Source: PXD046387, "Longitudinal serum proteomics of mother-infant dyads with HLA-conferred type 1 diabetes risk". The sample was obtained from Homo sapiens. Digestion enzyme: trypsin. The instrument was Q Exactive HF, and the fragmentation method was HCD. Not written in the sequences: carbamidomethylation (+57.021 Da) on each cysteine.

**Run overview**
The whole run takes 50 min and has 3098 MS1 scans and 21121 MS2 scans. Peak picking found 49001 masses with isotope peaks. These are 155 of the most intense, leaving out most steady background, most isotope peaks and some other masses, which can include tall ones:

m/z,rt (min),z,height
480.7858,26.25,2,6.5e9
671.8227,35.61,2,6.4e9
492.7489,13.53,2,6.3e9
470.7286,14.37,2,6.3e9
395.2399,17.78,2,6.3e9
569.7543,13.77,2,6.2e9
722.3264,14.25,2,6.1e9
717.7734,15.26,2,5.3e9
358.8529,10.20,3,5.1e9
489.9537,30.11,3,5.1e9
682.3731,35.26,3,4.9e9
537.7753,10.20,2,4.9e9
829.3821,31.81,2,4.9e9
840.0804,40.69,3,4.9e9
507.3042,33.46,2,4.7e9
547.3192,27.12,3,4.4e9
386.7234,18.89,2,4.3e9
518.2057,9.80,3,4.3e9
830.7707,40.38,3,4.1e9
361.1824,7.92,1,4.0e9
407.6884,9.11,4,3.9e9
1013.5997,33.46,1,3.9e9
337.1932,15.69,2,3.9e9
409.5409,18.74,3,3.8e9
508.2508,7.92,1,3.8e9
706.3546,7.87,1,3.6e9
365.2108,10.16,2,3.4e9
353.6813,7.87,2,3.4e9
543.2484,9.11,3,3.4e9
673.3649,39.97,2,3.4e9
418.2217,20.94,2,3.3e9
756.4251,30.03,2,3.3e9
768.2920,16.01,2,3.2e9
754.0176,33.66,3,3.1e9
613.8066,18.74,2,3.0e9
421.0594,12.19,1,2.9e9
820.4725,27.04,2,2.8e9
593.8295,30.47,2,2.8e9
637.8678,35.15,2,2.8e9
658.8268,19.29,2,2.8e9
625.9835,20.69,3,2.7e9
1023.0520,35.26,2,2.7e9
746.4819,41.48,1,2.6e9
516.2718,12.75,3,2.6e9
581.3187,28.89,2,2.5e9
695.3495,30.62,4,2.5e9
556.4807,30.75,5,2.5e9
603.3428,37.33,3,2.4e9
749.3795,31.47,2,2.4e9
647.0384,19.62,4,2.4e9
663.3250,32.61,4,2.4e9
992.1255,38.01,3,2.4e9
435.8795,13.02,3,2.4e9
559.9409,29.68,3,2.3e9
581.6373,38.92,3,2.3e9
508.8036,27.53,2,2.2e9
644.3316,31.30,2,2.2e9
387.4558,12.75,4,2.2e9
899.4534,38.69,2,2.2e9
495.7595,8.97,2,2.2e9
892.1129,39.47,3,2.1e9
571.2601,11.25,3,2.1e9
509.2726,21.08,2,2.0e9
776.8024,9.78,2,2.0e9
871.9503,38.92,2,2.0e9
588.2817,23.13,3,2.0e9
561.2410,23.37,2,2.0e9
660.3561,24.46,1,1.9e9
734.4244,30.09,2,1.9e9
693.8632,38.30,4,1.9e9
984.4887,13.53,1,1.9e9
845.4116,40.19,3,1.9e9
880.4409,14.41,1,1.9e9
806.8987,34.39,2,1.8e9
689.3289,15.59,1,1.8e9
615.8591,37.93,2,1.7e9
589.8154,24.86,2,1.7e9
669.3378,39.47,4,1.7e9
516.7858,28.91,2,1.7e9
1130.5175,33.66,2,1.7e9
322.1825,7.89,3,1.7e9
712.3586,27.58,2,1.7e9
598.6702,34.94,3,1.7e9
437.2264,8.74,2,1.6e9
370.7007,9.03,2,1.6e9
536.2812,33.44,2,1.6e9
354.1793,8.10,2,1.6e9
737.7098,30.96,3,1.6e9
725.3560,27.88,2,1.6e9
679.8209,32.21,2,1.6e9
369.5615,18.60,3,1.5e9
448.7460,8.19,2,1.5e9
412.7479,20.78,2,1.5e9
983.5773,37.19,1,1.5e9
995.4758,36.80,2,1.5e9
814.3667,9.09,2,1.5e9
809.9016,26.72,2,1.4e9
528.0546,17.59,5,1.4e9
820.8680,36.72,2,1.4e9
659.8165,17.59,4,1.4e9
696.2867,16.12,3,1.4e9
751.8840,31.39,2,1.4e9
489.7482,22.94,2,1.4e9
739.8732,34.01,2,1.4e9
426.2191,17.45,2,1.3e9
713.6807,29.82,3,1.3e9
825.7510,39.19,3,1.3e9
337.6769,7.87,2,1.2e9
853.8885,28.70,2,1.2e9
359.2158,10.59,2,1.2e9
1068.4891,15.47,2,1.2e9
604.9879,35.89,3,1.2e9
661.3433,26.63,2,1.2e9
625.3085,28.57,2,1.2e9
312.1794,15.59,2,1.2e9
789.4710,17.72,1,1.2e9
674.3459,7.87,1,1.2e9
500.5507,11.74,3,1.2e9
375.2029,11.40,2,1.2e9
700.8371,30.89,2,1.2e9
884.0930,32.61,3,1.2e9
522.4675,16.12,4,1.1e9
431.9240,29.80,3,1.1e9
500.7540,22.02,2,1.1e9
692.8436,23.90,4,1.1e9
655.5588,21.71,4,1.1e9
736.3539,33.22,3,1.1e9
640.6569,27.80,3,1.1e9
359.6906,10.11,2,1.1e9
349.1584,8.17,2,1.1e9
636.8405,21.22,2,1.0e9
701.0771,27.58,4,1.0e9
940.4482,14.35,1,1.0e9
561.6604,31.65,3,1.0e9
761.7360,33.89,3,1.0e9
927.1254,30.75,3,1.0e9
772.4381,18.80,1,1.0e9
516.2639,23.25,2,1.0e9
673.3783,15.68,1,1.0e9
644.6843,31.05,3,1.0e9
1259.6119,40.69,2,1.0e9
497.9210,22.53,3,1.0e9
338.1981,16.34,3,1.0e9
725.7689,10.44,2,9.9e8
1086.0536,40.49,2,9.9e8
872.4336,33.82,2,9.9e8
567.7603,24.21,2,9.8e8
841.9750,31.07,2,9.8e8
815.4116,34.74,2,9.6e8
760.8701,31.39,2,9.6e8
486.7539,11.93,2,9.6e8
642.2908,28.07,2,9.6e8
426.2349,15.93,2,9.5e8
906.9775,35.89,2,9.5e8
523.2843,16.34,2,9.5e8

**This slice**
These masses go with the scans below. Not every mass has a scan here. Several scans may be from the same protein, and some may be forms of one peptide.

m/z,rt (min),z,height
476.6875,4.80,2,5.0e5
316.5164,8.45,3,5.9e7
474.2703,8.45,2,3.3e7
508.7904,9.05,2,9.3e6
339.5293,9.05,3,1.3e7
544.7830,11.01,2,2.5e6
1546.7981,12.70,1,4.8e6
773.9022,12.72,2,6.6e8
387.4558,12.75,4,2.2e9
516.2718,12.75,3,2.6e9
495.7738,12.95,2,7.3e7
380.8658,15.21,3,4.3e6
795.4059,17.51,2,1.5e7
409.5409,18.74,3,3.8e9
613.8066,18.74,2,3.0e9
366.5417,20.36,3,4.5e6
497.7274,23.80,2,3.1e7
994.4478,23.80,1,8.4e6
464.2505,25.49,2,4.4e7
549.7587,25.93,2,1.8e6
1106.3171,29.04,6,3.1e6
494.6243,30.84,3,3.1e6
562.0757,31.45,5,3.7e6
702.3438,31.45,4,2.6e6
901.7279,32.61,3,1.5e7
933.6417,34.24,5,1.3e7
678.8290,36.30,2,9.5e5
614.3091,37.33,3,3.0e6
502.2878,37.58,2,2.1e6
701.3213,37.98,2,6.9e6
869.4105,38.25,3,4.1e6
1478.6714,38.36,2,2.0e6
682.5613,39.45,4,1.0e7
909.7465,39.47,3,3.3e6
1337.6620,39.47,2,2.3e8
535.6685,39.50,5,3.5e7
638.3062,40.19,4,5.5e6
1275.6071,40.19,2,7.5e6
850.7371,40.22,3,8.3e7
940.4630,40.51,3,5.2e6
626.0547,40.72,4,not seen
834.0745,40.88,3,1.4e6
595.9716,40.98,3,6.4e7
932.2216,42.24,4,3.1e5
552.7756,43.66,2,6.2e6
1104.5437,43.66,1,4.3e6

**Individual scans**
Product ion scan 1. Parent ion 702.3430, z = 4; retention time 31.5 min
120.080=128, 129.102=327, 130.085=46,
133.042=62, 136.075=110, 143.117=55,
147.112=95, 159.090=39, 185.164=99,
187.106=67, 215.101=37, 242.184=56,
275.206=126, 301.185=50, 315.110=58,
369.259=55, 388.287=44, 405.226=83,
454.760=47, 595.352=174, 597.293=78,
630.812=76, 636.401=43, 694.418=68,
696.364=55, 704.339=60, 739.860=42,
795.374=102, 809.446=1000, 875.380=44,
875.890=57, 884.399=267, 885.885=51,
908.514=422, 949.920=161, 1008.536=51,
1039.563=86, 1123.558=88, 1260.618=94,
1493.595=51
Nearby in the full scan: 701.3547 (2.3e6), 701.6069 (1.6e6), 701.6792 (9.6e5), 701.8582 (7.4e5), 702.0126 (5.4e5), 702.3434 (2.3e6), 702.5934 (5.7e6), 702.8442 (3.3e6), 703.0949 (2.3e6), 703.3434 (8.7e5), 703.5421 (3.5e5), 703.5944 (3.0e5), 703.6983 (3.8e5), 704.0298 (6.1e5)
Peptide call: LVRPEVDVMCT[+27.9949]AFHDNEETFLKK - 90%
Peaks accounted for: 809.446 = b7, 908.514 = b8, 129.102 = y1-H2O, 884.399 = y14^2+, 595.352 = b5, 949.920 = y15^2+, 120.080 = F immonium, 275.206 = y2, 795.374 = y13-H2O^2+, 185.164 = a2, 147.112 = y1, 1260.618 = y10, 1123.558 = y9, 1039.563 = b9, 405.226 = b7^2+, 630.812 = y10^2+, 694.418 = b6, 187.106 = VD-CO internal, 133.042 = C(cam) immonium, 704.339 = y11^2+, 875.890 = y14-NH3^2+, 242.184 = LK internal, 369.259 = b3, 1008.536 = y8, 454.760 = b8^2+, 130.085 = y1-NH3, 388.287 = y3, 875.380 = y14-H2O^2+, 636.401 = y5, 739.860 = y12^2+, 215.101 = VD internal

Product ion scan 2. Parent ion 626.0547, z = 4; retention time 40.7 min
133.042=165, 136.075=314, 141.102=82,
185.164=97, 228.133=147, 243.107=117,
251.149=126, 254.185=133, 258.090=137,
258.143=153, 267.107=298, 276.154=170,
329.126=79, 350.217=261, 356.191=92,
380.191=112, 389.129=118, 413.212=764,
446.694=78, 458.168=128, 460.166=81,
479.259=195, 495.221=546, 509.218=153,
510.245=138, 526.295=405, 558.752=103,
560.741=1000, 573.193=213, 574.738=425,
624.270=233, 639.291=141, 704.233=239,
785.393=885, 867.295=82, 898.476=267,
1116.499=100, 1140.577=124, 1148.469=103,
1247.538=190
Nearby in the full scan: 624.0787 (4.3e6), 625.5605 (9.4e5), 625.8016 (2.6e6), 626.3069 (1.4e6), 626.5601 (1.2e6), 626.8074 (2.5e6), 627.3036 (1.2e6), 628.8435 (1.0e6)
Peptide call: MPCAEDYLSVVLN[-17.0265]QLCVLHEK - 20%; or MPCAEDYLSVVLNQ[-17.0265]LCVLHEK - 5%
Peaks accounted for (top candidate): 785.393 = y6, 413.212 = y3, 526.295 = y4, 136.075 = Y immonium, 267.107 = HE internal, 898.476 = y7, 350.217 = VLH internal, 704.233 = b6, 573.193 = PCAED internal, 479.259 = VLHE internal, 1247.538 = b11-H2O, 276.154 = y2, 133.042 = C(cam) immonium, 258.143 = y2-H2O, 510.245 = CVLH internal, 258.090 = PC internal, 458.168 = PCAE internal, 251.149 = LH internal, 389.129 = b3, 380.191 = LHE internal, 1148.469 = b10-H2O, 867.295 = b7, 460.166 = b4, 329.126 = PCA internal

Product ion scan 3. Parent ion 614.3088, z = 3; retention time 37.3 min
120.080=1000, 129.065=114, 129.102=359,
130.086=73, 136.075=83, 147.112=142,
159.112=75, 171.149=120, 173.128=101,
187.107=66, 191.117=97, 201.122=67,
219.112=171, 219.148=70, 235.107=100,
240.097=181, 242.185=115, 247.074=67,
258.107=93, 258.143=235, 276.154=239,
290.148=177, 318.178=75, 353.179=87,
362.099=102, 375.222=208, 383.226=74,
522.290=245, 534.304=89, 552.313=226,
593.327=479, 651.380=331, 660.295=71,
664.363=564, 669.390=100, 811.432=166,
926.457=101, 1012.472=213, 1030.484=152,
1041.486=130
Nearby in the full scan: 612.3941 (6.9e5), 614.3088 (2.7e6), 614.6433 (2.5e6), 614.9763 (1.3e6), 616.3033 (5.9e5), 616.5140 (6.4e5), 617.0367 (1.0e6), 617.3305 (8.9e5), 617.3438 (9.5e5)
Peptide call: EQLKAVMDDFAAFVEK - 99%
Peaks accounted for: 120.080 = F immonium, 664.363 = y6, 593.327 = y5, 129.102 = y1-H2O, 651.380 = b6-H2O, 522.290 = y4, 276.154 = y2, 258.143 = y2-H2O, 552.313 = b5-H2O, 1012.472 = b9-H2O, 375.222 = y3, 240.097 = b2-H2O, 290.148 = FAA internal, 219.112 = FA internal, 811.432 = y7, 1030.484 = b9, 147.112 = y1, 1041.486 = y9, 242.185 = LK internal, 362.099 = MDD internal, 926.457 = y8, 669.390 = b6, 191.117 = FA-CO internal, 258.107 = b2, 353.179 = b3-H2O, 318.178 = AFV internal, 130.086 = y1-NH3, 247.074 = MD internal

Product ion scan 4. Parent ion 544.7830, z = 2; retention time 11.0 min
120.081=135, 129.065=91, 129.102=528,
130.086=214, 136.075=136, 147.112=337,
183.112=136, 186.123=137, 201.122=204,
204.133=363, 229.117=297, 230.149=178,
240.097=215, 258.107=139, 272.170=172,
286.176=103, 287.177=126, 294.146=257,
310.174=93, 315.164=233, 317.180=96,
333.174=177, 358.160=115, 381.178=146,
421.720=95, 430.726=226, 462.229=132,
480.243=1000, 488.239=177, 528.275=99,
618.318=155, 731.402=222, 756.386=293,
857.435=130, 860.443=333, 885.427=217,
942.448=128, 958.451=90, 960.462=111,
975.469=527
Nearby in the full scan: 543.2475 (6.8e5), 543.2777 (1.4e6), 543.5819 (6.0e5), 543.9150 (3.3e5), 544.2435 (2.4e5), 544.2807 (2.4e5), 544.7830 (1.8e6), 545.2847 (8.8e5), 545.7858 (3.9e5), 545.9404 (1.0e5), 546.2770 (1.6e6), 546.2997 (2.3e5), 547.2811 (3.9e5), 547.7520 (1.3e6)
Peptide call: LDELRD[+14.0157]EGK - 45%; or LDELR[+14.0157]DEGK - 45%
Peaks accounted for (top candidate): 129.102 = y1-H2O, 975.469 = y8, 204.133 = y2, 147.112 = y1, 860.443 = y7, 229.117 = b2, 756.386 = b6, 315.164 = y3-H2O, 430.726 = y7^2+, 731.402 = y6, 885.427 = b7, 130.086 = y1-NH3, 201.122 = a2, 333.174 = y3, 488.239 = y8^2+, 618.318 = y5, 186.123 = y2-H2O, 857.435 = a7, 942.448 = b8, 358.160 = b3, 528.275 = ELRD[+14.0157] internal, 421.720 = y7-H2O^2+, 958.451 = y8-NH3

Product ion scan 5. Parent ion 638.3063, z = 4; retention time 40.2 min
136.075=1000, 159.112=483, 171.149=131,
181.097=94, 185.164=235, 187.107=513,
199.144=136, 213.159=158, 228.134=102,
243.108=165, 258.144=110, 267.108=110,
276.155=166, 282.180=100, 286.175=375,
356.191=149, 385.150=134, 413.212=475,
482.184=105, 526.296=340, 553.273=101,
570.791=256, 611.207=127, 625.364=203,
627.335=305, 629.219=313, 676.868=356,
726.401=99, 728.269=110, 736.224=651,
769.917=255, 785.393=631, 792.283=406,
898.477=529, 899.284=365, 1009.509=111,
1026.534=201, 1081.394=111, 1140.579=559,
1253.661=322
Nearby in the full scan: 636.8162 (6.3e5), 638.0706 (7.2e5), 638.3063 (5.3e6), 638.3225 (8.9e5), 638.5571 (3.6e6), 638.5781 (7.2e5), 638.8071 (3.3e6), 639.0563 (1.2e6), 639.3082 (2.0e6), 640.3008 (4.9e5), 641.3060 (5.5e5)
Peptide call: M[+31.9898]PCAEDYLSVVLNQLCVLHEK - 90%
Peaks accounted for: 136.075 = Y immonium, 736.224 = b6, 785.393 = y6, 1140.579 = y9, 898.477 = y7, 187.107 = SV internal, 159.112 = SV-CO internal, 413.212 = y3, 286.175 = SVV internal, 899.284 = b7, 676.868 = y11^2+, 526.296 = y4, 1253.661 = y10, 627.335 = y10^2+, 570.791 = y9^2+, 769.917 = y13^2+, 185.164 = VL-CO internal, 625.364 = y5, 1026.534 = y8, 276.155 = y2, 243.108 = NQ internal, 213.159 = VL internal, 356.191 = LNQ internal, 199.144 = VV internal, 171.149 = VV-CO internal, 1081.394 = b9-H2O, 1009.509 = y8-NH3, 258.144 = y2-H2O, 267.108 = HE internal, 228.134 = LN internal, 726.401 = y12^2+

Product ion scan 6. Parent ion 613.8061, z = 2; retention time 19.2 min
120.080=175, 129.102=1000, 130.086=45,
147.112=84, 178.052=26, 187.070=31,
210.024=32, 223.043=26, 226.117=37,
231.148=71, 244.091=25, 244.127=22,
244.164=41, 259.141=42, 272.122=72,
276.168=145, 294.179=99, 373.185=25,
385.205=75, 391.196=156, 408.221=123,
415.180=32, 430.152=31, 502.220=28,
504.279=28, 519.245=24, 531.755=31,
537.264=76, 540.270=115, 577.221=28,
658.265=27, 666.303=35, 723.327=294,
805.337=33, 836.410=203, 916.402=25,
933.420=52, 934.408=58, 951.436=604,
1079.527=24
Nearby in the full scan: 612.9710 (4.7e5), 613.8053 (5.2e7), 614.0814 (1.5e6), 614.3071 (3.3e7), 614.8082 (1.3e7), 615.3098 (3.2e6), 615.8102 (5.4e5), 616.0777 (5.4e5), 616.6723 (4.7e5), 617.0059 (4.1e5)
Peptide call: FKDLGEENFK - 99%
Peaks accounted for: 129.102 = y1-H2O, 951.436 = y8, 723.327 = y6, 836.410 = y7, 120.080 = F immonium, 391.196 = b3, 276.168 = b2, 408.221 = y3, 540.270 = y9^2+, 294.179 = y2, 147.112 = y1, 537.264 = y4, 934.408 = y8-NH3, 933.420 = b8, 130.086 = y1-NH3, 259.141 = b2-NH3, 666.303 = y5, 415.180 = DLGE internal, 430.152 = GEEN internal, 187.070 = GE internal, 504.279 = b4, 373.185 = b3-H2O, 244.091 = EN internal, 916.402 = b8-NH3, 1079.527 = y9, 244.127 = KD internal

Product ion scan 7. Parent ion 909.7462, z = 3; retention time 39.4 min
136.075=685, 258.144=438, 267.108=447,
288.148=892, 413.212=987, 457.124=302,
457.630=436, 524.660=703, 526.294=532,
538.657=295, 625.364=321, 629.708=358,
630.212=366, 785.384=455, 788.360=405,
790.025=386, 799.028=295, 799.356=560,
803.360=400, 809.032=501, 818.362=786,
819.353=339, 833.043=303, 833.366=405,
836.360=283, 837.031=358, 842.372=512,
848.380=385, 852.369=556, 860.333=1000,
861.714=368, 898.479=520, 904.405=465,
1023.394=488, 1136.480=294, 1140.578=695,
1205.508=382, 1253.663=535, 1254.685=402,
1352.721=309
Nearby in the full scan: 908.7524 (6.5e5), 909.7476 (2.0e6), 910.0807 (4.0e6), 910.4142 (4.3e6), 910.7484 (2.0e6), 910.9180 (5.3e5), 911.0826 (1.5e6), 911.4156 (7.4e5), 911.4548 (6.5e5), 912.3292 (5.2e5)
Relative to scan 5, the neutral mass is about 177.02 Da heavier. The peaks in common include scan 5's y3, y4, y5, y7, y9 and y10.
Peptide call: RMPCAEDYLSVVLNQLCVLHEK plus an iron(III) ion in place of three protons (+52.911 Da), site not determined - 90%
Peaks accounted for: 413.212 = y3, 288.148 = b2, 1140.578 = y9, 136.075 = Y immonium, 1253.663 = y10, 526.294 = y4, 898.479 = y7, 267.108 = HE internal, 258.144 = y2-H2O, 630.212 = b10-H2O^2+ M+1, 629.708 = b10-H2O^2+, 625.364 = y5, 1352.721 = y11, 457.124 = b7^2+, 538.657 = b8^2+

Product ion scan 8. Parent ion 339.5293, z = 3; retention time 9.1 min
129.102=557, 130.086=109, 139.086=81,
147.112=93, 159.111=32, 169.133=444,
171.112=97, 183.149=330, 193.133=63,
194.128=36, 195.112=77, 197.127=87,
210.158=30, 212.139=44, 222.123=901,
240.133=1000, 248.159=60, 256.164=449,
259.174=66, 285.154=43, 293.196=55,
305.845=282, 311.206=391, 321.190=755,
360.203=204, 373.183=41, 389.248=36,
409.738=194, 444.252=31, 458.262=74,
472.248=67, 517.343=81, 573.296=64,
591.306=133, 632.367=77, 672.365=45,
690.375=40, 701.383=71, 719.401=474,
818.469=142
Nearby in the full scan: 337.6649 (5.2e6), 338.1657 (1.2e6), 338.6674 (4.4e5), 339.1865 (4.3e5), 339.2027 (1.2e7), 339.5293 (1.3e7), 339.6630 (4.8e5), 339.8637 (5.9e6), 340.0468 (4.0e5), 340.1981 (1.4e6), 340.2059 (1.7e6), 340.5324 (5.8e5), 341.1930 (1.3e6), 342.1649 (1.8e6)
Peptide call: TPVSDR[+14.0157]VTK - 85%
Peaks accounted for: 129.102 = y1-H2O, 719.401 = y6, 305.845 = y8^3+, 360.203 = y6^2+, 409.738 = y7^2+, 818.469 = y7, 130.086 = y1-NH3, 171.112 = a2, 147.112 = y1, 517.343 = y4, 632.367 = y5, 458.262 = y8^2+, 472.248 = VSDR[+14.0157] internal, 259.174 = y4^2+, 248.159 = y2, 373.183 = SDR[+14.0157] internal

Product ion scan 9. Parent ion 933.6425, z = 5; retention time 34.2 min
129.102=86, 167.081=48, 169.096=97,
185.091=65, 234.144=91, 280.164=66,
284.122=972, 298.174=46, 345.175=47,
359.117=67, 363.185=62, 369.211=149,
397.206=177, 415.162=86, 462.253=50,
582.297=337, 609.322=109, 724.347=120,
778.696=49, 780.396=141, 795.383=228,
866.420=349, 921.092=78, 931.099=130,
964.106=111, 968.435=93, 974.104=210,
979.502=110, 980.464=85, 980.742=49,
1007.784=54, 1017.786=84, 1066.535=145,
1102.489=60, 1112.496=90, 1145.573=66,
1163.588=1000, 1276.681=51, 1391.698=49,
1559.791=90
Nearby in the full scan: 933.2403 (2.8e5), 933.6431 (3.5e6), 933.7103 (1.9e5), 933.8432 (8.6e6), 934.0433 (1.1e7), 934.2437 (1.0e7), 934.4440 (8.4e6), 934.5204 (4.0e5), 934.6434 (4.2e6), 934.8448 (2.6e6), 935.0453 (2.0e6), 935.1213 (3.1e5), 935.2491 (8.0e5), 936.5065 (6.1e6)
Peptide call: LK[+162.0528]ECCEKPLLEKSHCIAEVENDEMPADLPSLAADFVESK - 20%; or LKECCEKPLLEK[+162.0528]SHCIAEVENDEMPADLPSLAADFVESK - 10%; or LKECCEK[+162.0528]PLLEKSHCIAEVENDEMPADLPSLAADFVESK - 5%
Peaks accounted for (top candidate): 1163.588 = y11, 284.122 = PAD internal, 866.420 = y8, 582.297 = y11^2+, 795.383 = y7, 397.206 = PADL internal, 369.211 = PSLA internal, 1066.535 = y10, 780.396 = y15^2+, 724.347 = y6, 979.502 = y9, 609.322 = y5, 169.096 = PA internal, 234.144 = y2, 1559.791 = y15, 129.102 = y1-H2O, 415.162 = MPAD internal, 359.117 = END internal, 1145.573 = y11-H2O, 280.164 = LPS-H2O internal, 185.091 = PS internal, 363.185 = y3, 1276.681 = y12, 462.253 = y4, 1391.698 = y13, 167.081 = PS-H2O internal, 345.175 = y3-H2O, 298.174 = LPS internal

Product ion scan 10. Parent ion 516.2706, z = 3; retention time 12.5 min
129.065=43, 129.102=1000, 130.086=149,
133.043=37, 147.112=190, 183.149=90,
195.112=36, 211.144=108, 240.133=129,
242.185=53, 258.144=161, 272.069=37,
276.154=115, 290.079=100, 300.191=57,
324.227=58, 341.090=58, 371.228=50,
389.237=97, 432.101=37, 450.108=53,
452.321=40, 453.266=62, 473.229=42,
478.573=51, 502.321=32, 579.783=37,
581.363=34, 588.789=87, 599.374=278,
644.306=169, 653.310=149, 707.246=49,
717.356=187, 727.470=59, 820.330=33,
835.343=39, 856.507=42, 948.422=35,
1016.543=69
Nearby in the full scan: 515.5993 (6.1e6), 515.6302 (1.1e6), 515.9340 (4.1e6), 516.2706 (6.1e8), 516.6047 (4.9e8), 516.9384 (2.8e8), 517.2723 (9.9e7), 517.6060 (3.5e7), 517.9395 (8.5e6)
Peptide call: LKECCEKPLLEK - 99%
Peaks accounted for: 129.102 = y1-H2O, 599.374 = y5, 147.112 = y1, 717.356 = y11^2+, 644.306 = y10-H2O^2+, 258.144 = y2-H2O, 653.310 = y10^2+, 130.086 = y1-NH3, 276.154 = y2, 211.144 = PL internal, 290.079 = EC internal, 389.237 = y3, 183.149 = PL-CO internal, 588.789 = y9^2+, 1016.543 = y8, 453.266 = PLLE internal, 727.470 = y6, 324.227 = PLL internal, 300.191 = y5^2+, 450.108 = ECC internal, 242.185 = b2, 478.573 = y11^3+, 371.228 = b3, 856.507 = y7, 452.321 = KPLL internal, 133.043 = C(cam) immonium, 579.783 = b9^2+, 272.069 = EC-H2O internal, 432.101 = ECC-H2O internal, 948.422 = b7, 581.363 = y5-H2O, 820.330 = b6, 502.321 = y4

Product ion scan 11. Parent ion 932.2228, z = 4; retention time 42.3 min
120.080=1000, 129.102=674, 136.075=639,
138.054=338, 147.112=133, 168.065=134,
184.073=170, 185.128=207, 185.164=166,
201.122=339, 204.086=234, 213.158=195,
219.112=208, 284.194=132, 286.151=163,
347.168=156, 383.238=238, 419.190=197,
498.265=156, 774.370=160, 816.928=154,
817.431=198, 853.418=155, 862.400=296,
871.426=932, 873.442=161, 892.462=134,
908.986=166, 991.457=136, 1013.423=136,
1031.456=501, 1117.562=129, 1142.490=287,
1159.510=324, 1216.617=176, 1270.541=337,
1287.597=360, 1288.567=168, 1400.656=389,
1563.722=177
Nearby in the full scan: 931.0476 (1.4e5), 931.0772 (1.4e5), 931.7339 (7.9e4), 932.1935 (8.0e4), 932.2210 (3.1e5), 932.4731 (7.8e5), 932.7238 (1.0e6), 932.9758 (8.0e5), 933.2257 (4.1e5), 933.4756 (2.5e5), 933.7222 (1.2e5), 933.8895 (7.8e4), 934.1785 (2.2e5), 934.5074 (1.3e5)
Peptide call: FK[+27.9949]DLGEENFKALVLIAFAQYLQQCPFEDHVK - 20%; or [+27.9949]-FKDLGEENFKALVLIAFAQYLQQCPFEDHVK - 20%
Peaks accounted for (top candidate): 120.080 = F immonium, 871.426 = y7, 129.102 = y1-H2O, 136.075 = Y immonium, 1031.456 = y8, 1400.656 = y11, 1270.541 = y10-NH3, 1159.510 = y9, 1142.490 = y9-NH3, 383.238 = y3, 219.112 = AF internal, 185.128 = AL internal, 817.431 = b14^2+ M+1, 419.190 = b3, 213.158 = LV internal, 1563.722 = y12, 185.164 = LV-CO internal, 908.986 = b16^2+, 286.151 = b2-H2O, 774.370 = y6, 347.168 = FAQ internal, 498.265 = y4, 853.418 = y7-H2O, 816.928 = b14^2+, 147.112 = y1, 284.194 = ALV internal

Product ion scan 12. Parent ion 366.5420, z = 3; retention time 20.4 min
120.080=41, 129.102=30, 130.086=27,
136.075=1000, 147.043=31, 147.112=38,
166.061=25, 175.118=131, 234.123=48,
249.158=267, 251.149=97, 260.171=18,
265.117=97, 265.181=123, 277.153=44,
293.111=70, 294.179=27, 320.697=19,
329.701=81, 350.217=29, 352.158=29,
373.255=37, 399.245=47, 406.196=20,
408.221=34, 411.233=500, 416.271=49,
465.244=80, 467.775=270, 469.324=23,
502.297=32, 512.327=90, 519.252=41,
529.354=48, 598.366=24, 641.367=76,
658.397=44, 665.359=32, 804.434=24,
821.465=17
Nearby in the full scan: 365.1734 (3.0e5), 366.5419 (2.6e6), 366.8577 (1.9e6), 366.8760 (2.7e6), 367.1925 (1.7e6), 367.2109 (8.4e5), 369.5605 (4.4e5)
Peptide call: YLYEIAR[+14.0157]R - 85%
Peaks accounted for: 136.075 = Y immonium, 411.233 = y6^2+, 467.775 = y7^2+, 249.158 = a2, 175.118 = y1, 265.181 = y4^2+, 265.117 = YE-CO internal, 512.327 = y4-NH3, 329.701 = y5^2+, 641.367 = y5-NH3, 293.111 = YE internal, 416.271 = y3, 529.354 = y4, 399.245 = y3-NH3, 277.153 = b2, 658.397 = y5, 804.434 = y6-NH3, 406.196 = LYE internal, 320.697 = y5-H2O^2+, 821.465 = y6

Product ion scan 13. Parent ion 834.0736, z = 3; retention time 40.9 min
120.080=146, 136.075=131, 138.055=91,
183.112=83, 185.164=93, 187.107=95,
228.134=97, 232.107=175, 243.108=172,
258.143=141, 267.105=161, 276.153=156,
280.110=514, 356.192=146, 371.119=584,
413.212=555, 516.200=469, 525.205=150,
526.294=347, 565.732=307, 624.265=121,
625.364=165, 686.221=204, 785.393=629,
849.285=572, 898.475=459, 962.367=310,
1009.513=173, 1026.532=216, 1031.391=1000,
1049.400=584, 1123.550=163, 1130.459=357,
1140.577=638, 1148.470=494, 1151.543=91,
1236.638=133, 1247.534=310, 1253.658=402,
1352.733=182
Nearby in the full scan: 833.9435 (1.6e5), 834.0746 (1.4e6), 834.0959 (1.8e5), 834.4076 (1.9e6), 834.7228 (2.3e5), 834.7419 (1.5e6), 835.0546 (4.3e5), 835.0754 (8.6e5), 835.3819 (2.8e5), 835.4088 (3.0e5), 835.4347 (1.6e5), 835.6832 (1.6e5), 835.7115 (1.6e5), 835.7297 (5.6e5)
Peptide call: MPCAED[-18.0106]YLSVVLNQLCVLHEK - 40%; or MPCAE[-18.0106]DYLSVVLNQLCVLHEK - 10%; or PMCAE[-18.0106]DYLSVVLNQLCVLHEK - 10%
Peaks accounted for (top candidate): 1031.391 = b9-H2O, 1140.577 = y9, 785.393 = y6, 371.119 = b3-H2O, 1049.400 = b9, 849.285 = b7, 413.212 = y3, 1148.470 = b10, 898.475 = y7, 1253.658 = y10, 1130.459 = b10-H2O, 526.294 = y4, 962.367 = b8, 1247.534 = b11, 1026.532 = y8, 686.221 = b6, 1352.733 = y11, 1009.513 = y8-NH3, 243.108 = NQ internal, 625.364 = y5, 1123.550 = y9-NH3, 267.105 = HE internal, 276.153 = y2, 356.192 = LNQ internal, 258.143 = y2-H2O, 1236.638 = y10-NH3, 136.075 = Y immonium, 228.134 = LN internal, 187.107 = SV internal

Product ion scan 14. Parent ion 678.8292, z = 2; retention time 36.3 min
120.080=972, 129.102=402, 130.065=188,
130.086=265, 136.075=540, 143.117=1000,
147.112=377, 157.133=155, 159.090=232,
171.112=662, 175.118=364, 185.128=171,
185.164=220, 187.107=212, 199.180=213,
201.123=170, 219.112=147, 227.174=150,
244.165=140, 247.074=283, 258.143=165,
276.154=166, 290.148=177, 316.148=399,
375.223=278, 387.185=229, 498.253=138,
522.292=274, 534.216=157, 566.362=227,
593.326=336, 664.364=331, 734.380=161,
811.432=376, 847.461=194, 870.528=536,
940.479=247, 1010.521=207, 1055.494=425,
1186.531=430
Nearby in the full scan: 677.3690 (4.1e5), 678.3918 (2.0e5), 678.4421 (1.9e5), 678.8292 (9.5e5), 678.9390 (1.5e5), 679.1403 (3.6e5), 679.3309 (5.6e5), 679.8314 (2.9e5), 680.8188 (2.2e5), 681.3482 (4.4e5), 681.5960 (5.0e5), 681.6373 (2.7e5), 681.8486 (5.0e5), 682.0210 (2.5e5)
Peptide call: unassigned

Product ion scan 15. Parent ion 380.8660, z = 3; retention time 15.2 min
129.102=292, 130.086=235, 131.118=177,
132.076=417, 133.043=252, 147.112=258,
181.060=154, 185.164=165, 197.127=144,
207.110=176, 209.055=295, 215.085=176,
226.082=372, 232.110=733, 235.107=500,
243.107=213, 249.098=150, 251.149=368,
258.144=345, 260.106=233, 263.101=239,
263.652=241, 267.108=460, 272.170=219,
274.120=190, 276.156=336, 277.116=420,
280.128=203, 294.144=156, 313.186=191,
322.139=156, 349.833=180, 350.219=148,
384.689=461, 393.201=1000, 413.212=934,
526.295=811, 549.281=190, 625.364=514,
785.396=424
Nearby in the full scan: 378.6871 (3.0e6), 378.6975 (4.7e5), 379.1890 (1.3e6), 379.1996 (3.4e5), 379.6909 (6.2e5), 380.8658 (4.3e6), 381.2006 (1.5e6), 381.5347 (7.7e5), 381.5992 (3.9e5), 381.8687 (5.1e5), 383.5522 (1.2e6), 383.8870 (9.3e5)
Relative to scan 5, the neutral mass is about 1409.62 Da lighter. The peaks in common include that scan's y2, y3, y4, y5 and y6.
Peptide call: NQLCVLHEK - 99%
Peaks accounted for: 393.201 = y6^2+, 413.212 = y3, 526.295 = y4, 232.110 = CV-CO internal, 625.364 = y5, 384.689 = y6-NH3^2+, 267.108 = HE internal, 785.396 = y6, 226.082 = b2-NH3, 251.149 = LH internal, 258.144 = y2-H2O, 276.156 = y2, 129.102 = y1-H2O, 147.112 = y1, 133.043 = C(cam) immonium, 263.652 = y4^2+, 130.086 = y1-NH3, 260.106 = CV internal, 243.107 = b2, 313.186 = y5^2+, 274.120 = LC internal, 207.110 = y3^2+, 249.098 = HE-H2O internal, 350.219 = VLH internal

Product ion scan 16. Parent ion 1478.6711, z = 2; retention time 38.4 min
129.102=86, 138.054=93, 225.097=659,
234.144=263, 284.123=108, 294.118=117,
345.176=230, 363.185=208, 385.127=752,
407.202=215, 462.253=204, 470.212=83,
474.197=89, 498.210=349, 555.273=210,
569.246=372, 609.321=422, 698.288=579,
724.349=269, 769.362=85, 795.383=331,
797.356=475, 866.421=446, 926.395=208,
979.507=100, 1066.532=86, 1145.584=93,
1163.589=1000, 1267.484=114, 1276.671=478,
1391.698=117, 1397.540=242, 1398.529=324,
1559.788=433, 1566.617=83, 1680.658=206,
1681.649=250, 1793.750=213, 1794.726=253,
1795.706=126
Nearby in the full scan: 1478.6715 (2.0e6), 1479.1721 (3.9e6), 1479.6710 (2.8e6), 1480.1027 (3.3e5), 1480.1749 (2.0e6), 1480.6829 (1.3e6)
Peptide call: SHCIAEVEND[-18.0106]EMPADLPSLAADFVESK - 55%; or SHCIAEVENDE[-18.0106]MPADLPSLAADFVESK - 15%
Peaks accounted for (top candidate): 1163.589 = y11, 385.127 = b3, 225.097 = b2, 698.288 = b6, 1276.671 = y12, 797.356 = b7, 866.421 = y8, 1559.788 = y15, 609.321 = y5, 569.246 = b5, 498.210 = b4, 795.383 = y7, 724.349 = y6, 234.144 = y2, 1681.649 = b15 M+1, 1397.540 = b12, 345.176 = y3-H2O, 1793.750 = b16, 555.273 = PSLAAD internal, 926.395 = b8, 363.185 = y3, 1680.658 = b15, 462.253 = y4, 1391.698 = y13, 284.123 = PAD internal, 979.507 = y9, 1145.584 = y11-H2O, 474.197 = CIAE internal, 129.102 = y1-H2O, 1066.532 = y10, 769.362 = a7, 470.212 = a4

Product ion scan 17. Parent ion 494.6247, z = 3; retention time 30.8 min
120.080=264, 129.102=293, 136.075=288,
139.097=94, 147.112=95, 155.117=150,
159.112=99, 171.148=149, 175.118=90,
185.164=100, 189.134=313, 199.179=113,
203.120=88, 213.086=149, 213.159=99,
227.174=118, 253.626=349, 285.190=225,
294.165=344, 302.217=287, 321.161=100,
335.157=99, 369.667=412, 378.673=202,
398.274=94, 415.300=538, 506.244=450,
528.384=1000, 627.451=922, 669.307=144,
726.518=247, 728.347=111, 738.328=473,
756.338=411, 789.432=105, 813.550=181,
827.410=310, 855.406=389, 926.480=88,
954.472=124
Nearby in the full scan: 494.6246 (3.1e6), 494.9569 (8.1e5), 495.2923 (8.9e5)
Peptide call: RHPDYSVVLLLR[+14.0157] - 90%
Peaks accounted for: 528.384 = y4, 627.451 = y5, 415.300 = y3, 738.328 = b6-H2O, 506.244 = b4, 369.667 = b6-H2O^2+, 756.338 = b6, 855.406 = b7, 253.626 = b4^2+, 294.165 = b2, 189.134 = y1, 827.410 = a7, 136.075 = Y immonium, 302.217 = y2, 726.518 = y6, 285.190 = y2-NH3, 378.673 = b6^2+, 813.550 = y7, 213.086 = PD internal, 669.307 = b5, 954.472 = b8, 227.174 = LL internal, 199.179 = LL-CO internal, 728.347 = a6, 185.164 = VL-CO internal, 335.157 = b5^2+, 213.159 = VL internal, 398.274 = y3-NH3, 926.480 = a8

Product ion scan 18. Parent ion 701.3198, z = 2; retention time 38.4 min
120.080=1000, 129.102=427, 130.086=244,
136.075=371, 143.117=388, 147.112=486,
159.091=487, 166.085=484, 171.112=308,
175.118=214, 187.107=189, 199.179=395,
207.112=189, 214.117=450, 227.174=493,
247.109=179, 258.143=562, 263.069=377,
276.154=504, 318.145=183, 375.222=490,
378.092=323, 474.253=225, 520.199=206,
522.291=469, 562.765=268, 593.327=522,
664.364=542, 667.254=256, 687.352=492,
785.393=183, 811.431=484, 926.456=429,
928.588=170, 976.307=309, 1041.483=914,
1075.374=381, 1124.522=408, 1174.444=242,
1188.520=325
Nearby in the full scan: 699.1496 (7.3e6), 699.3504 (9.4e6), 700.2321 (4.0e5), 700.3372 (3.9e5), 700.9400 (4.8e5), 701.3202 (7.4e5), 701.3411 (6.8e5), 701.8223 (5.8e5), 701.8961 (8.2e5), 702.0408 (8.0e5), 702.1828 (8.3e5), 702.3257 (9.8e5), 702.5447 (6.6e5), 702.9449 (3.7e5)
Relative to scan 3, the neutral mass is about 439.28 Da lighter. The peaks in common include that scan's y2, y3, y4, y5, y6, y7, y8 and y9.
Peptide call: [+43.0058]-AVM[+15.9949]DDFAAFVEK - 80%
Peaks accounted for: 120.080 = F immonium, 1041.483 = y9, 258.143 = y2-H2O, 664.364 = y6, 593.327 = y5, 276.154 = y2, 375.222 = y3, 147.112 = y1, 811.431 = y7, 522.291 = y4, 214.117 = b2, 926.456 = y8, 129.102 = y1-H2O, 1124.522 = y10-CH4SO, 263.069 = M[+15.9949]D internal, 1188.520 = y10, 378.092 = M[+15.9949]DD internal, 130.086 = y1-NH3, 247.109 = VM[+15.9949] internal

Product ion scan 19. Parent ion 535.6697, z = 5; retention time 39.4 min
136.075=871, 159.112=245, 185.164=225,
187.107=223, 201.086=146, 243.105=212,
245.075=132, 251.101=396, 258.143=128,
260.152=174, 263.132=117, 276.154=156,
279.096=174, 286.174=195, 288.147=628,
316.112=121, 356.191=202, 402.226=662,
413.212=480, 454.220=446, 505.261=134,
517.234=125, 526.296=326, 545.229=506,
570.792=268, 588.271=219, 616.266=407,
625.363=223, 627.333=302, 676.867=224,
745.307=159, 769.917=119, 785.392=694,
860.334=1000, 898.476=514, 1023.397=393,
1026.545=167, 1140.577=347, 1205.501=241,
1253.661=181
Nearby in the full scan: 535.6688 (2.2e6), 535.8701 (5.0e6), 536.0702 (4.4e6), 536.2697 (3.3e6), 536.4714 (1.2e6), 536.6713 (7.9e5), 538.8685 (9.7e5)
Compared with scan 7, this peptide measures about 52.90 Da lighter. Shared peaks include that scan's b2, y3, y4, y5, y7, y9 and y10.
Peptide call: RMPCAEDYLSVVLNQLCVLHEK - 99%
Peaks accounted for: 860.334 = b7, 136.075 = Y immonium, 785.392 = y6, 288.147 = b2, 898.476 = y7, 545.229 = b4, 413.212 = y3, 616.266 = b5, 251.101 = DY-CO internal, 1023.397 = b8, 1140.577 = y9, 526.296 = y4, 627.333 = y10^2+, 570.792 = y9^2+, 159.112 = SV-CO internal, 1205.501 = b10-H2O, 676.867 = y11^2+, 187.107 = SV internal, 625.363 = y5, 588.271 = a5, 243.105 = NQ internal, 356.191 = LNQ internal, 286.174 = SVV internal, 1253.661 = y10, 260.152 = a2, 279.096 = DY internal, 745.307 = b6, 276.154 = y2, 201.086 = AE internal, 505.261 = y8-NH3^2+, 245.075 = ED internal, 258.143 = y2-H2O, 517.234 = a4, 316.112 = AED internal, 769.917 = y13^2+

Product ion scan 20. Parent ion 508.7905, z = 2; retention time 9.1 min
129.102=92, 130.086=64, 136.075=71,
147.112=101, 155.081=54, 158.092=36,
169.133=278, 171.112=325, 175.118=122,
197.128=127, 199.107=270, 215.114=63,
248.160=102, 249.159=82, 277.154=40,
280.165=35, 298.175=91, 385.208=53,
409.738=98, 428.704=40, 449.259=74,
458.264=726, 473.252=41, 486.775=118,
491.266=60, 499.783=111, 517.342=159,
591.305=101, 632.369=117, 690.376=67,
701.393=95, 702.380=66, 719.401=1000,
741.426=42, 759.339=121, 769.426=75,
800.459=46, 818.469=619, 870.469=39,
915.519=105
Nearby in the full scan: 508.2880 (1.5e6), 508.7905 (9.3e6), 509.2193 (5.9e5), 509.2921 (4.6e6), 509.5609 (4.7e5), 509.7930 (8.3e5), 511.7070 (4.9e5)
Same neutral mass as scan 8, at another charge and at about the same time. Recurring here: that scan's y1, y2, y4, y5, y6, y7, y7^2+ and y8^2+.
Peptide call: TPVSDR[+14.0157]VTK - 85%
Peaks accounted for: 719.401 = y6, 458.264 = y8^2+, 818.469 = y7, 171.112 = a2, 169.133 = PV-CO internal, 199.107 = b2, 517.342 = y4, 197.128 = PV internal, 632.369 = y5, 499.783 = precursor-H2O^2+, 915.519 = y8, 248.160 = y2, 147.112 = y1, 409.738 = y7^2+, 701.393 = y6-H2O, 129.102 = y1-H2O, 298.175 = b3, 449.259 = y8-H2O^2+, 702.380 = y6-NH3, 130.086 = y1-NH3, 385.208 = b4, 800.459 = y7-H2O, 870.469 = b8, 280.165 = b3-H2O

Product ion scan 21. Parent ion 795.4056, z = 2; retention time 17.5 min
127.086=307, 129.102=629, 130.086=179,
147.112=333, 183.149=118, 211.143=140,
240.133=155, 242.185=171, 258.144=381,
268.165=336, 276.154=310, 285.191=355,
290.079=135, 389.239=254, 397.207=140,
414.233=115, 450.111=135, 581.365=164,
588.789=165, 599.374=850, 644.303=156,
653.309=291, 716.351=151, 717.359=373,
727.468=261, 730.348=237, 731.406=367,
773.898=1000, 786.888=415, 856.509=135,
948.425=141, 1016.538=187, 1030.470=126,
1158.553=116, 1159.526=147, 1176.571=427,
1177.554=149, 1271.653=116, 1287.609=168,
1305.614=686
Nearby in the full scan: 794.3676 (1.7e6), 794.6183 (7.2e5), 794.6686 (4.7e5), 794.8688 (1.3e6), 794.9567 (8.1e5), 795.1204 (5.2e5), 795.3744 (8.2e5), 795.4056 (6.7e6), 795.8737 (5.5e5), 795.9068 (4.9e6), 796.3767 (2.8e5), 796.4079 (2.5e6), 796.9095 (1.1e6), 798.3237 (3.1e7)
Relative to scan 10, this peptide measures about 43.01 Da heavier. Recurring here: scan 10's y3, y5, y6, y7, y8, y9^2+, y10^2+ and y11^2+. Moved by the same mass: that scan's b2 to 285.191, b3 to 414.233.
Peptide call: [+43.0058]-LKECCEKPLLEK - 80%
Peaks accounted for: 599.374 = y5, 1305.614 = y10, 129.102 = a1, 1176.571 = y9, 786.888 = precursor-NH3^2+, 258.144 = y2-H2O, 717.359 = y11^2+, 285.191 = b2, 268.165 = b2-NH3, 147.112 = y1, 276.154 = y2, 653.309 = y10^2+, 727.468 = y6, 389.239 = y3, 1016.538 = y8, 130.086 = y1-NH3, 1287.609 = y10-H2O, 588.789 = y9^2+, 581.365 = y5-H2O, 644.303 = y10-H2O^2+, 211.143 = PL internal, 397.207 = b3-NH3, 450.111 = ECC internal, 856.509 = y7, 290.079 = EC internal, 183.149 = PL-CO internal, 1158.553 = y9-H2O, 414.233 = b3

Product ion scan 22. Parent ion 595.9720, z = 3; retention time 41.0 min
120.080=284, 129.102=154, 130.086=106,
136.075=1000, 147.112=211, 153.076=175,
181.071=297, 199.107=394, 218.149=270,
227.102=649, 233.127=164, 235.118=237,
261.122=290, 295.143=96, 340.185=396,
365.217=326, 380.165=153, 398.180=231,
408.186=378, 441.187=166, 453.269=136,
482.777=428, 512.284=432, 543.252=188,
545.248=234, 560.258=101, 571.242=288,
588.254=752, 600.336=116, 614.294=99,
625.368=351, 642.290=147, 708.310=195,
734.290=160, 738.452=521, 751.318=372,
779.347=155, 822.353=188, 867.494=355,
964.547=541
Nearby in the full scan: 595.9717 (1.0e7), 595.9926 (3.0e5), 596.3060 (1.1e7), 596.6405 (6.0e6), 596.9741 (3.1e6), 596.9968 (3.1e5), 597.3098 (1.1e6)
Peptide call: [+43.0058]-HPYFYAPELLFFAK - 70%
Peaks accounted for: 136.075 = Y immonium, 588.254 = b4, 227.102 = PE internal, 964.547 = y8, 738.452 = y6, 512.284 = y4, 482.777 = y8^2+, 340.185 = PEL internal, 199.107 = PE-CO internal, 751.318 = b5, 867.494 = y7, 625.368 = y5, 365.217 = y3, 181.071 = b1, 261.122 = PY internal, 120.080 = F immonium, 218.149 = y2, 147.112 = y1, 822.353 = b6, 153.076 = a1, 441.187 = b3, 233.127 = PY-CO internal, 129.102 = y1-H2O, 642.290 = PYFYA internal, 453.269 = PELL internal, 600.336 = PELLF internal, 130.086 = y1-NH3, 560.258 = a4, 295.143 = FF internal

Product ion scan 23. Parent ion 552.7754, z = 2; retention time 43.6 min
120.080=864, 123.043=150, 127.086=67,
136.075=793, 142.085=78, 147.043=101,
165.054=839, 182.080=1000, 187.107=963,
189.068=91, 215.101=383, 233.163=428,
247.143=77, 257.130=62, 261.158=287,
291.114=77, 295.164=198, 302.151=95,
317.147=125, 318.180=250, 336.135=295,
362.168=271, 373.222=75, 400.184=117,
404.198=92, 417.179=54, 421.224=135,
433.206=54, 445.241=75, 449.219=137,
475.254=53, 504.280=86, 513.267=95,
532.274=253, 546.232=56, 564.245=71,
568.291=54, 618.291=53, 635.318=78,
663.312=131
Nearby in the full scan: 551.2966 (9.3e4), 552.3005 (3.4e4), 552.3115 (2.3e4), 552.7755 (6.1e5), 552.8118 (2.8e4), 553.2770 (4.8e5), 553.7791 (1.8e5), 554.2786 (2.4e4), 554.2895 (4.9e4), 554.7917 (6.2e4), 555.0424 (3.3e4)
Peptide call: DVFLGMFLY - 99%
Peaks accounted for: 182.080 = y1, 187.107 = a2, 120.080 = F immonium, 136.075 = Y immonium, 233.163 = FL-CO internal, 215.101 = b2, 336.135 = GMF internal, 261.158 = FL internal, 362.168 = b3, 532.274 = b5, 318.180 = FLG internal, 295.164 = y2, 449.219 = FLGM internal, 663.312 = b6, 302.151 = LGM internal, 189.068 = GM internal, 504.280 = a5, 635.318 = a6, 247.143 = VF internal, 475.254 = b4

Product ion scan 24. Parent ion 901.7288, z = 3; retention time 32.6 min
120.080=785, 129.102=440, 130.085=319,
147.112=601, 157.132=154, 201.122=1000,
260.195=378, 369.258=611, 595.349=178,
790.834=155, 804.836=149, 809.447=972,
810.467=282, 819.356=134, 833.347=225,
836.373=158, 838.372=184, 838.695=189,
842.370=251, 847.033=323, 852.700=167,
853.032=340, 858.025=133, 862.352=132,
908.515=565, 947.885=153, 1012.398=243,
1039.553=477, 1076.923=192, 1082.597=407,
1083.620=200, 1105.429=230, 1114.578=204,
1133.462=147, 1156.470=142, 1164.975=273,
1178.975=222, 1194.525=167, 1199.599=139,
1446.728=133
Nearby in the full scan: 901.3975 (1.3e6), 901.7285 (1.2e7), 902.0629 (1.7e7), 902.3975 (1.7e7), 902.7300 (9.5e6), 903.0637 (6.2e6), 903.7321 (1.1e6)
Peptide call: LVRPEVDVMCTAFHDNEETFLK, carrying an iron(III) ion in place of three protons (+52.911 Da) at an undetermined site - 40%
Peaks accounted for: 809.447 = b7, 120.080 = F immonium, 369.258 = b3, 147.112 = y1, 908.515 = b8, 1039.553 = b9, 129.102 = y1-H2O, 260.195 = y2, 130.085 = y1-NH3, 595.349 = b5

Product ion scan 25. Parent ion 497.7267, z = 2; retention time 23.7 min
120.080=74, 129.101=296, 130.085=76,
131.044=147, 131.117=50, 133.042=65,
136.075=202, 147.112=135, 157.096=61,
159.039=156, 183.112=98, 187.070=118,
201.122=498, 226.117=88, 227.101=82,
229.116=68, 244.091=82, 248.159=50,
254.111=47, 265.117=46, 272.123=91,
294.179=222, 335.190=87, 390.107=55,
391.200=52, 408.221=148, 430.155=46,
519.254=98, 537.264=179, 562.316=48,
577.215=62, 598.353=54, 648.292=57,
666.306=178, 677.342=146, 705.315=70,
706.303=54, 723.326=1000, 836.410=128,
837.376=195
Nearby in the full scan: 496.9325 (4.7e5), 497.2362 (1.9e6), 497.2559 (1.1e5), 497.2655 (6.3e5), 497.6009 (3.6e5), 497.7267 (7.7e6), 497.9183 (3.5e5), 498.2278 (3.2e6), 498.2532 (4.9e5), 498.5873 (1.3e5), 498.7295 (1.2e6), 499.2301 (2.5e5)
Compared with scan 6, this peptide measures about 232.16 Da lighter. The peaks in common include scan 6's y1, y2, y3, y4, y5, y6 and y7. Moved by the same mass: that scan's b3 to 159.039 (b1 here), b4 to 272.123 (b2 here).
Peptide call: [+43.0058]-DLGEENFK - 90%
Peaks accounted for: 723.326 = y6, 129.101 = y1-H2O, 294.179 = y2, 537.264 = y4, 666.306 = y5, 159.039 = b1, 408.221 = y3, 131.044 = a1, 147.112 = y1, 836.410 = y7, 187.070 = GE internal, 519.254 = y4-H2O, 272.123 = b2, 244.091 = EN internal, 130.085 = y1-NH3, 120.080 = F immonium, 705.315 = y6-H2O, 648.292 = y5-H2O, 706.303 = y6-NH3, 254.111 = b2-H2O, 430.155 = GEEN internal

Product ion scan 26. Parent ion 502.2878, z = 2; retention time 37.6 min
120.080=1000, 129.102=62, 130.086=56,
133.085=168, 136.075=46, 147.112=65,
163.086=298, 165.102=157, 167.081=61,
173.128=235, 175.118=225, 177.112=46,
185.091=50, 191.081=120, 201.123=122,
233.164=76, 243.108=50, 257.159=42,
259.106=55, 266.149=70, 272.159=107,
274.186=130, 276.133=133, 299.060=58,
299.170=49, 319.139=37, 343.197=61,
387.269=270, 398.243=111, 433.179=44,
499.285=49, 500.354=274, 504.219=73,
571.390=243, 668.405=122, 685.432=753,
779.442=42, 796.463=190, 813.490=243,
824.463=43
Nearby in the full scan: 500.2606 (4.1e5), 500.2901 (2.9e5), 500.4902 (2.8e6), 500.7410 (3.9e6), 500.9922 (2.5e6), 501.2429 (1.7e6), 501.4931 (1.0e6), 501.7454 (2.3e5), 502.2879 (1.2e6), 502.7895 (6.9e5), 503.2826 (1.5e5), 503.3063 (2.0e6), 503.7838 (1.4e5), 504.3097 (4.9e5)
Peptide call: [+43.0058]-FQNALLVR - 45%; or [+43.0058]-FQNALIVR - 45%
Peaks accounted for (top candidate): 120.080 = F immonium, 685.432 = y6, 163.086 = a1, 500.354 = y4, 387.269 = y3, 571.390 = y5, 813.490 = y7, 175.118 = y1, 796.463 = y7-NH3, 274.186 = y2, 668.405 = y6-NH3, 191.081 = b1, 504.219 = b4, 243.108 = QN internal, 299.170 = NAL internal, 433.179 = b3, 257.159 = y2-NH3, 319.139 = b2

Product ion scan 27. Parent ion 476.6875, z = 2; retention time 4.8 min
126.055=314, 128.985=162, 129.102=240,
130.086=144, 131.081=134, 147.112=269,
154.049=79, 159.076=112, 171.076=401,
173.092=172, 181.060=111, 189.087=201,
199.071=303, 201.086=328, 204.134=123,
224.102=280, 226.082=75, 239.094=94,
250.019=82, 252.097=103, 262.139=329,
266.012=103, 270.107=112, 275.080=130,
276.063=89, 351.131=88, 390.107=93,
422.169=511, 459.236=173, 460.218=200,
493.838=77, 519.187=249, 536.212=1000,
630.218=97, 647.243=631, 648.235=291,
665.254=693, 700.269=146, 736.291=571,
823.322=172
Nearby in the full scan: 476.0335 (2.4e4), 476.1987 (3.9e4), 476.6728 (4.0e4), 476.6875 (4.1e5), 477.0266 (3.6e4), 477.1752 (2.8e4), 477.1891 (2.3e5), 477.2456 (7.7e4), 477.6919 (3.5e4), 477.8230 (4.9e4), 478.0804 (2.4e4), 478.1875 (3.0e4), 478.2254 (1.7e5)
Peptide call: ESAENCDK - 99%
Peaks accounted for: 536.212 = y4, 665.254 = y5, 647.243 = y5-H2O, 736.291 = y6, 422.169 = y3, 262.139 = y2, 201.086 = AE internal, 199.071 = b2-H2O, 147.112 = y1, 519.187 = y4-NH3, 129.102 = y1-H2O, 189.087 = a2, 173.092 = AE-CO internal, 823.322 = y7, 130.086 = y1-NH3, 131.081 = SA-CO internal, 275.080 = NC internal, 270.107 = b3-H2O, 159.076 = SA internal, 390.107 = NCD internal, 276.063 = CD internal

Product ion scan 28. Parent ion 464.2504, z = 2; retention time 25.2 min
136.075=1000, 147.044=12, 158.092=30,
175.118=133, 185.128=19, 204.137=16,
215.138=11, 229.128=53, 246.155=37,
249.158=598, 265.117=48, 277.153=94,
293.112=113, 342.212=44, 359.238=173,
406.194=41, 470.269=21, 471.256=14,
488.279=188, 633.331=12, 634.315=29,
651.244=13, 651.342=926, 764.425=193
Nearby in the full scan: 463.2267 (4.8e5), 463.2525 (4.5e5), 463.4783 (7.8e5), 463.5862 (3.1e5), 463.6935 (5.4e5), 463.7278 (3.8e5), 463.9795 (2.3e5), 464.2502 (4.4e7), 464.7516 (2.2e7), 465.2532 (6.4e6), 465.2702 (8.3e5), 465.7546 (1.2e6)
Compared with scan 12, this peptide measures about 170.12 Da lighter. The peaks in common include that scan's b2 and y1. Moved by the same mass: that scan's y3 to 246.155 (y2 here), y4 to 359.238 (y3 here), y5 to 488.279 (y4 here), y6 to 651.342 (y5 here).
Peptide call: YLYEIAR - 99%
Peaks accounted for: 136.075 = Y immonium, 651.342 = y5, 249.158 = a2, 764.425 = y6, 488.279 = y4, 359.238 = y3, 175.118 = y1, 293.112 = YE internal, 277.153 = b2, 229.128 = y2-NH3, 265.117 = YE-CO internal, 342.212 = y3-NH3, 406.194 = LYE internal, 246.155 = y2, 158.092 = y1-NH3, 634.315 = y5-NH3, 470.269 = y4-H2O, 185.128 = IA internal, 471.256 = y4-NH3, 633.331 = y5-H2O

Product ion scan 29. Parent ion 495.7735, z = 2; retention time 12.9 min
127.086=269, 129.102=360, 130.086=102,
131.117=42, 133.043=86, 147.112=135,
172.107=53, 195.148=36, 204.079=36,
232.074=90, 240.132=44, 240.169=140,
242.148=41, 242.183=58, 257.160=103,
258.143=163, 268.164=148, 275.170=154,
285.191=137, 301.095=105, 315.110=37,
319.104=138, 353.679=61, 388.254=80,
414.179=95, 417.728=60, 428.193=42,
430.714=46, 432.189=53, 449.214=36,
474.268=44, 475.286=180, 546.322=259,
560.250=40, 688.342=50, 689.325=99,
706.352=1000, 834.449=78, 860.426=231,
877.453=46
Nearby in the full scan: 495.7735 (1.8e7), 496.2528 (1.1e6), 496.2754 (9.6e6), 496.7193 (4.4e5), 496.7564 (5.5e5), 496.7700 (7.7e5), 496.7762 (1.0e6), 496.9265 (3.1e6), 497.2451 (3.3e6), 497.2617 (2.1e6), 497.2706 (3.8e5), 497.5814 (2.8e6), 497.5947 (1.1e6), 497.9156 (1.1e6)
Peptide call: [+43.0058]-LKCASLQK - 75%; or LK[+43.0058]CASLQK - 10%
Peaks accounted for (top candidate): 706.352 = y6, 129.102 = a1, 546.322 = y5, 475.286 = y4, 258.143 = y2-NH3, 275.170 = y2, 268.164 = b2-NH3, 319.104 = CAS internal, 285.191 = b2, 147.112 = y1, 301.095 = CAS-H2O internal, 257.160 = y2-H2O, 130.086 = y1-NH3, 689.325 = y6-NH3, 232.074 = CA internal, 133.043 = C(cam) immonium, 388.254 = y3, 834.449 = y7, 353.679 = y6^2+, 417.728 = y7^2+, 432.189 = CASL internal, 688.342 = y6-H2O, 428.193 = b3-NH3, 242.148 = LQ internal, 204.079 = CA-CO internal

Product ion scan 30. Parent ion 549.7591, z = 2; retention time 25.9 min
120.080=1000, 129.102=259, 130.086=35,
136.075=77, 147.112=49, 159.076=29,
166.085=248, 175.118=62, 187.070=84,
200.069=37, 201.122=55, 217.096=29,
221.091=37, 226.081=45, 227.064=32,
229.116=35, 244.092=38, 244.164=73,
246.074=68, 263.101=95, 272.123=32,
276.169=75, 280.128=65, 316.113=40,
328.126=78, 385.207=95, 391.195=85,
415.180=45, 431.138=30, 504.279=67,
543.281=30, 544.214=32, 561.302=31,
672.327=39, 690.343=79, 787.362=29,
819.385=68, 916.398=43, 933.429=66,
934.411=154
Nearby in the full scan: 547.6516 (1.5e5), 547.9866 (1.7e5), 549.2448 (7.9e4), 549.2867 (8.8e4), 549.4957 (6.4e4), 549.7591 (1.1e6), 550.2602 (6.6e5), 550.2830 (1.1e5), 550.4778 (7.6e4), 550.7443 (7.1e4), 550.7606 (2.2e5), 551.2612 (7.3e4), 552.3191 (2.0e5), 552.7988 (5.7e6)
Against scan 6, the neutral mass is about 128.09 Da lighter. Shared peaks include scan 6's b2, b3, b4 and b8. Shifted by that mass: scan 6's y2 to 166.085 (y1 here), y3 to 280.128 (y2 here).
Peptide call: FKDLGEENF - 99%
Peaks accounted for: 120.080 = F immonium, 166.085 = y1, 934.411 = y8-NH3, 263.101 = y2-NH3, 391.195 = b3, 187.070 = GE internal, 690.343 = b6, 276.169 = b2, 819.385 = b7, 504.279 = b4, 933.429 = b8, 280.128 = y2, 201.122 = DL-CO internal, 415.180 = DLGE internal, 226.081 = EN-H2O internal, 916.398 = b8-NH3, 316.113 = GEE internal, 672.327 = b6-H2O, 244.092 = EN internal, 229.116 = DL internal, 561.302 = b5, 159.076 = GE-CO internal

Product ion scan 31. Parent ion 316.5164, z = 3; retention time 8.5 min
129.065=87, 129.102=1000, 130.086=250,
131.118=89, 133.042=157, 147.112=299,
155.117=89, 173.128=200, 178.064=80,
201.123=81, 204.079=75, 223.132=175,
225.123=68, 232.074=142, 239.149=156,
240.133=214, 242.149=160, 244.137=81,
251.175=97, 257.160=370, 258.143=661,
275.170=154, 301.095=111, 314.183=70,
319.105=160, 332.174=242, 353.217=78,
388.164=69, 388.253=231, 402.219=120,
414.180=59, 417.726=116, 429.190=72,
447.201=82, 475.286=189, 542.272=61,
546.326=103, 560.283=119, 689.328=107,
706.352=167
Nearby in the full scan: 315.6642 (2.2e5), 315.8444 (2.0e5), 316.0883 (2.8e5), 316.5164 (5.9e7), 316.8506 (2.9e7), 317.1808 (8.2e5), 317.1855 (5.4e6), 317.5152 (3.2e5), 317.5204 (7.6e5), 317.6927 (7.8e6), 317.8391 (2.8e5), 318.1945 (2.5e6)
Peptide call: LKCASLQK - 99%
Peaks accounted for: 129.102 = y1-H2O, 258.143 = y2-NH3, 257.160 = y2-H2O, 147.112 = y1, 130.086 = y1-NH3, 388.253 = y3, 475.286 = y4, 706.352 = y6, 319.105 = CAS internal, 133.042 = C(cam) immonium, 275.170 = y2, 402.219 = b3, 560.283 = b5, 417.726 = y7^2+, 301.095 = CAS-H2O internal, 689.328 = y6-NH3, 546.326 = y5, 447.201 = KCAS internal, 542.272 = b5-H2O

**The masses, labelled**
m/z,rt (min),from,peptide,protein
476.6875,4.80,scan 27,ESAENCDK,ALB
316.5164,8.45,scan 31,LKCASLQK,ALB
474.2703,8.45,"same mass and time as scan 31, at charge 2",LKCASLQK,ALB
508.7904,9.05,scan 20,TPVSDR[+14.0157]VTK,ALB
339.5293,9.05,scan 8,TPVSDR[+14.0157]VTK,ALB
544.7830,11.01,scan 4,LDELRD[+14.0157]EGK (site uncertain),ALB
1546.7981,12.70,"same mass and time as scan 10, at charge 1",LKECCEKPLLEK,ALB
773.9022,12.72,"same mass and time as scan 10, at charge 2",LKECCEKPLLEK,ALB
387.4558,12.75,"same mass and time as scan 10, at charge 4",LKECCEKPLLEK,ALB
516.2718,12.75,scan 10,LKECCEKPLLEK,ALB
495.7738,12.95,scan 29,[+43.0058]-LKCASLQK (site uncertain),ALB
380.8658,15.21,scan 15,NQLCVLHEK,ALB
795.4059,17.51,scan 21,[+43.0058]-LKECCEKPLLEK (uncertain),"ALB, if the peptide is right"
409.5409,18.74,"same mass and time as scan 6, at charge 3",FKDLGEENFK,ALB
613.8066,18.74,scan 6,FKDLGEENFK,ALB
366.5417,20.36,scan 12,YLYEIAR[+14.0157]R,ALB
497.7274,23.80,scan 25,[+43.0058]-DLGEENFK,ALB
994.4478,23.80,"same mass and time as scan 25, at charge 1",[+43.0058]-DLGEENFK,ALB
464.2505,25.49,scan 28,YLYEIAR,ALB
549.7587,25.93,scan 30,FKDLGEENF,ALB
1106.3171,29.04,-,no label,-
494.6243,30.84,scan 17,RHPDYSVVLLLR[+14.0157],ALB
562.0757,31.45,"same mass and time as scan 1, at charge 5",LVRPEVDVMCT[+27.9949]AFHDNEETFLKK,ALB
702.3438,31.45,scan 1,LVRPEVDVMCT[+27.9949]AFHDNEETFLKK,ALB
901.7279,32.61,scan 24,"LVRPEVDVMCTAFHDNEETFLK, carrying an iron(III) ion in place of three protons (+52.911 Da) at an undetermined site (only a guess)","ALB, if the peptide is right"
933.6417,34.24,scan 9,LK[+162.0528]ECCEKPLLEKSHCIAEVENDEMPADLPSLAADFVESK (only a guess),"ALB, if the peptide is right"
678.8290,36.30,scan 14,no label,-
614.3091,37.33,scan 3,EQLKAVMDDFAAFVEK,ALB
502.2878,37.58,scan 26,[+43.0058]-FQNALLVR (I or L uncertain),ALB
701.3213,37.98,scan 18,[+43.0058]-AVM[+15.9949]DDFAAFVEK (uncertain),"ALB, if the peptide is right"
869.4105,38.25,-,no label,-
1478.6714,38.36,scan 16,SHCIAEVEND[-18.0106]EMPADLPSLAADFVESK (uncertain),"ALB, if the peptide is right"
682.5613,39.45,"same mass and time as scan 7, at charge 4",RMPCAEDYLSVVLNQLCVLHEK with an iron(III) ion in place of three protons (+52.911 Da) (unlocalised),ALB
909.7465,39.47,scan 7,RMPCAEDYLSVVLNQLCVLHEK with an iron(III) ion in place of three protons (+52.911 Da) (unlocalised),ALB
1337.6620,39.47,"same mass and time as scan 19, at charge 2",RMPCAEDYLSVVLNQLCVLHEK,ALB
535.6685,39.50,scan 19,RMPCAEDYLSVVLNQLCVLHEK,ALB
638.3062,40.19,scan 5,M[+31.9898]PCAEDYLSVVLNQLCVLHEK,ALB
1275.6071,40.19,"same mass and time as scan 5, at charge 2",M[+31.9898]PCAEDYLSVVLNQLCVLHEK,ALB
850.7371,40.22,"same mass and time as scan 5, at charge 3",M[+31.9898]PCAEDYLSVVLNQLCVLHEK,ALB
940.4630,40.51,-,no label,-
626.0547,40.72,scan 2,MPCAEDYLSVVLN[-17.0265]QLCVLHEK (only a guess),"ALB, if the peptide is right"
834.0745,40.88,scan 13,MPCAED[-18.0106]YLSVVLNQLCVLHEK (only a guess),"ALB, if the peptide is right"
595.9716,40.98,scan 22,[+43.0058]-HPYFYAPELLFFAK (uncertain),"ALB, if the peptide is right"
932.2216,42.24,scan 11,FK[+27.9949]DLGEENFKALVLIAFAQYLQQCPFEDHVK (only a guess),"ALB, if the peptide is right"
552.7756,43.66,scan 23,DVFLGMFLY,ALB
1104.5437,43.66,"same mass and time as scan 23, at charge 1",DVFLGMFLY,ALB

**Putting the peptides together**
- Scans 1, 3, 4, 5, 6, 7, 8, 10, 12, 15, 17, 19, 20, 23, 25, 26, 27, 28, 29, 30 and 31: 18 peptides of Albumin (ALB, P02768). These scans cover residues 35-44, 81-88, 139-169, 206-214, 222-229, 299-310, 348-356, 361-372, 427-434, 469-499 and 566-581 of its 609 residues. Scans 2, 9, 11, 13, 16, 18, 21, 22 and 24 may belong here too.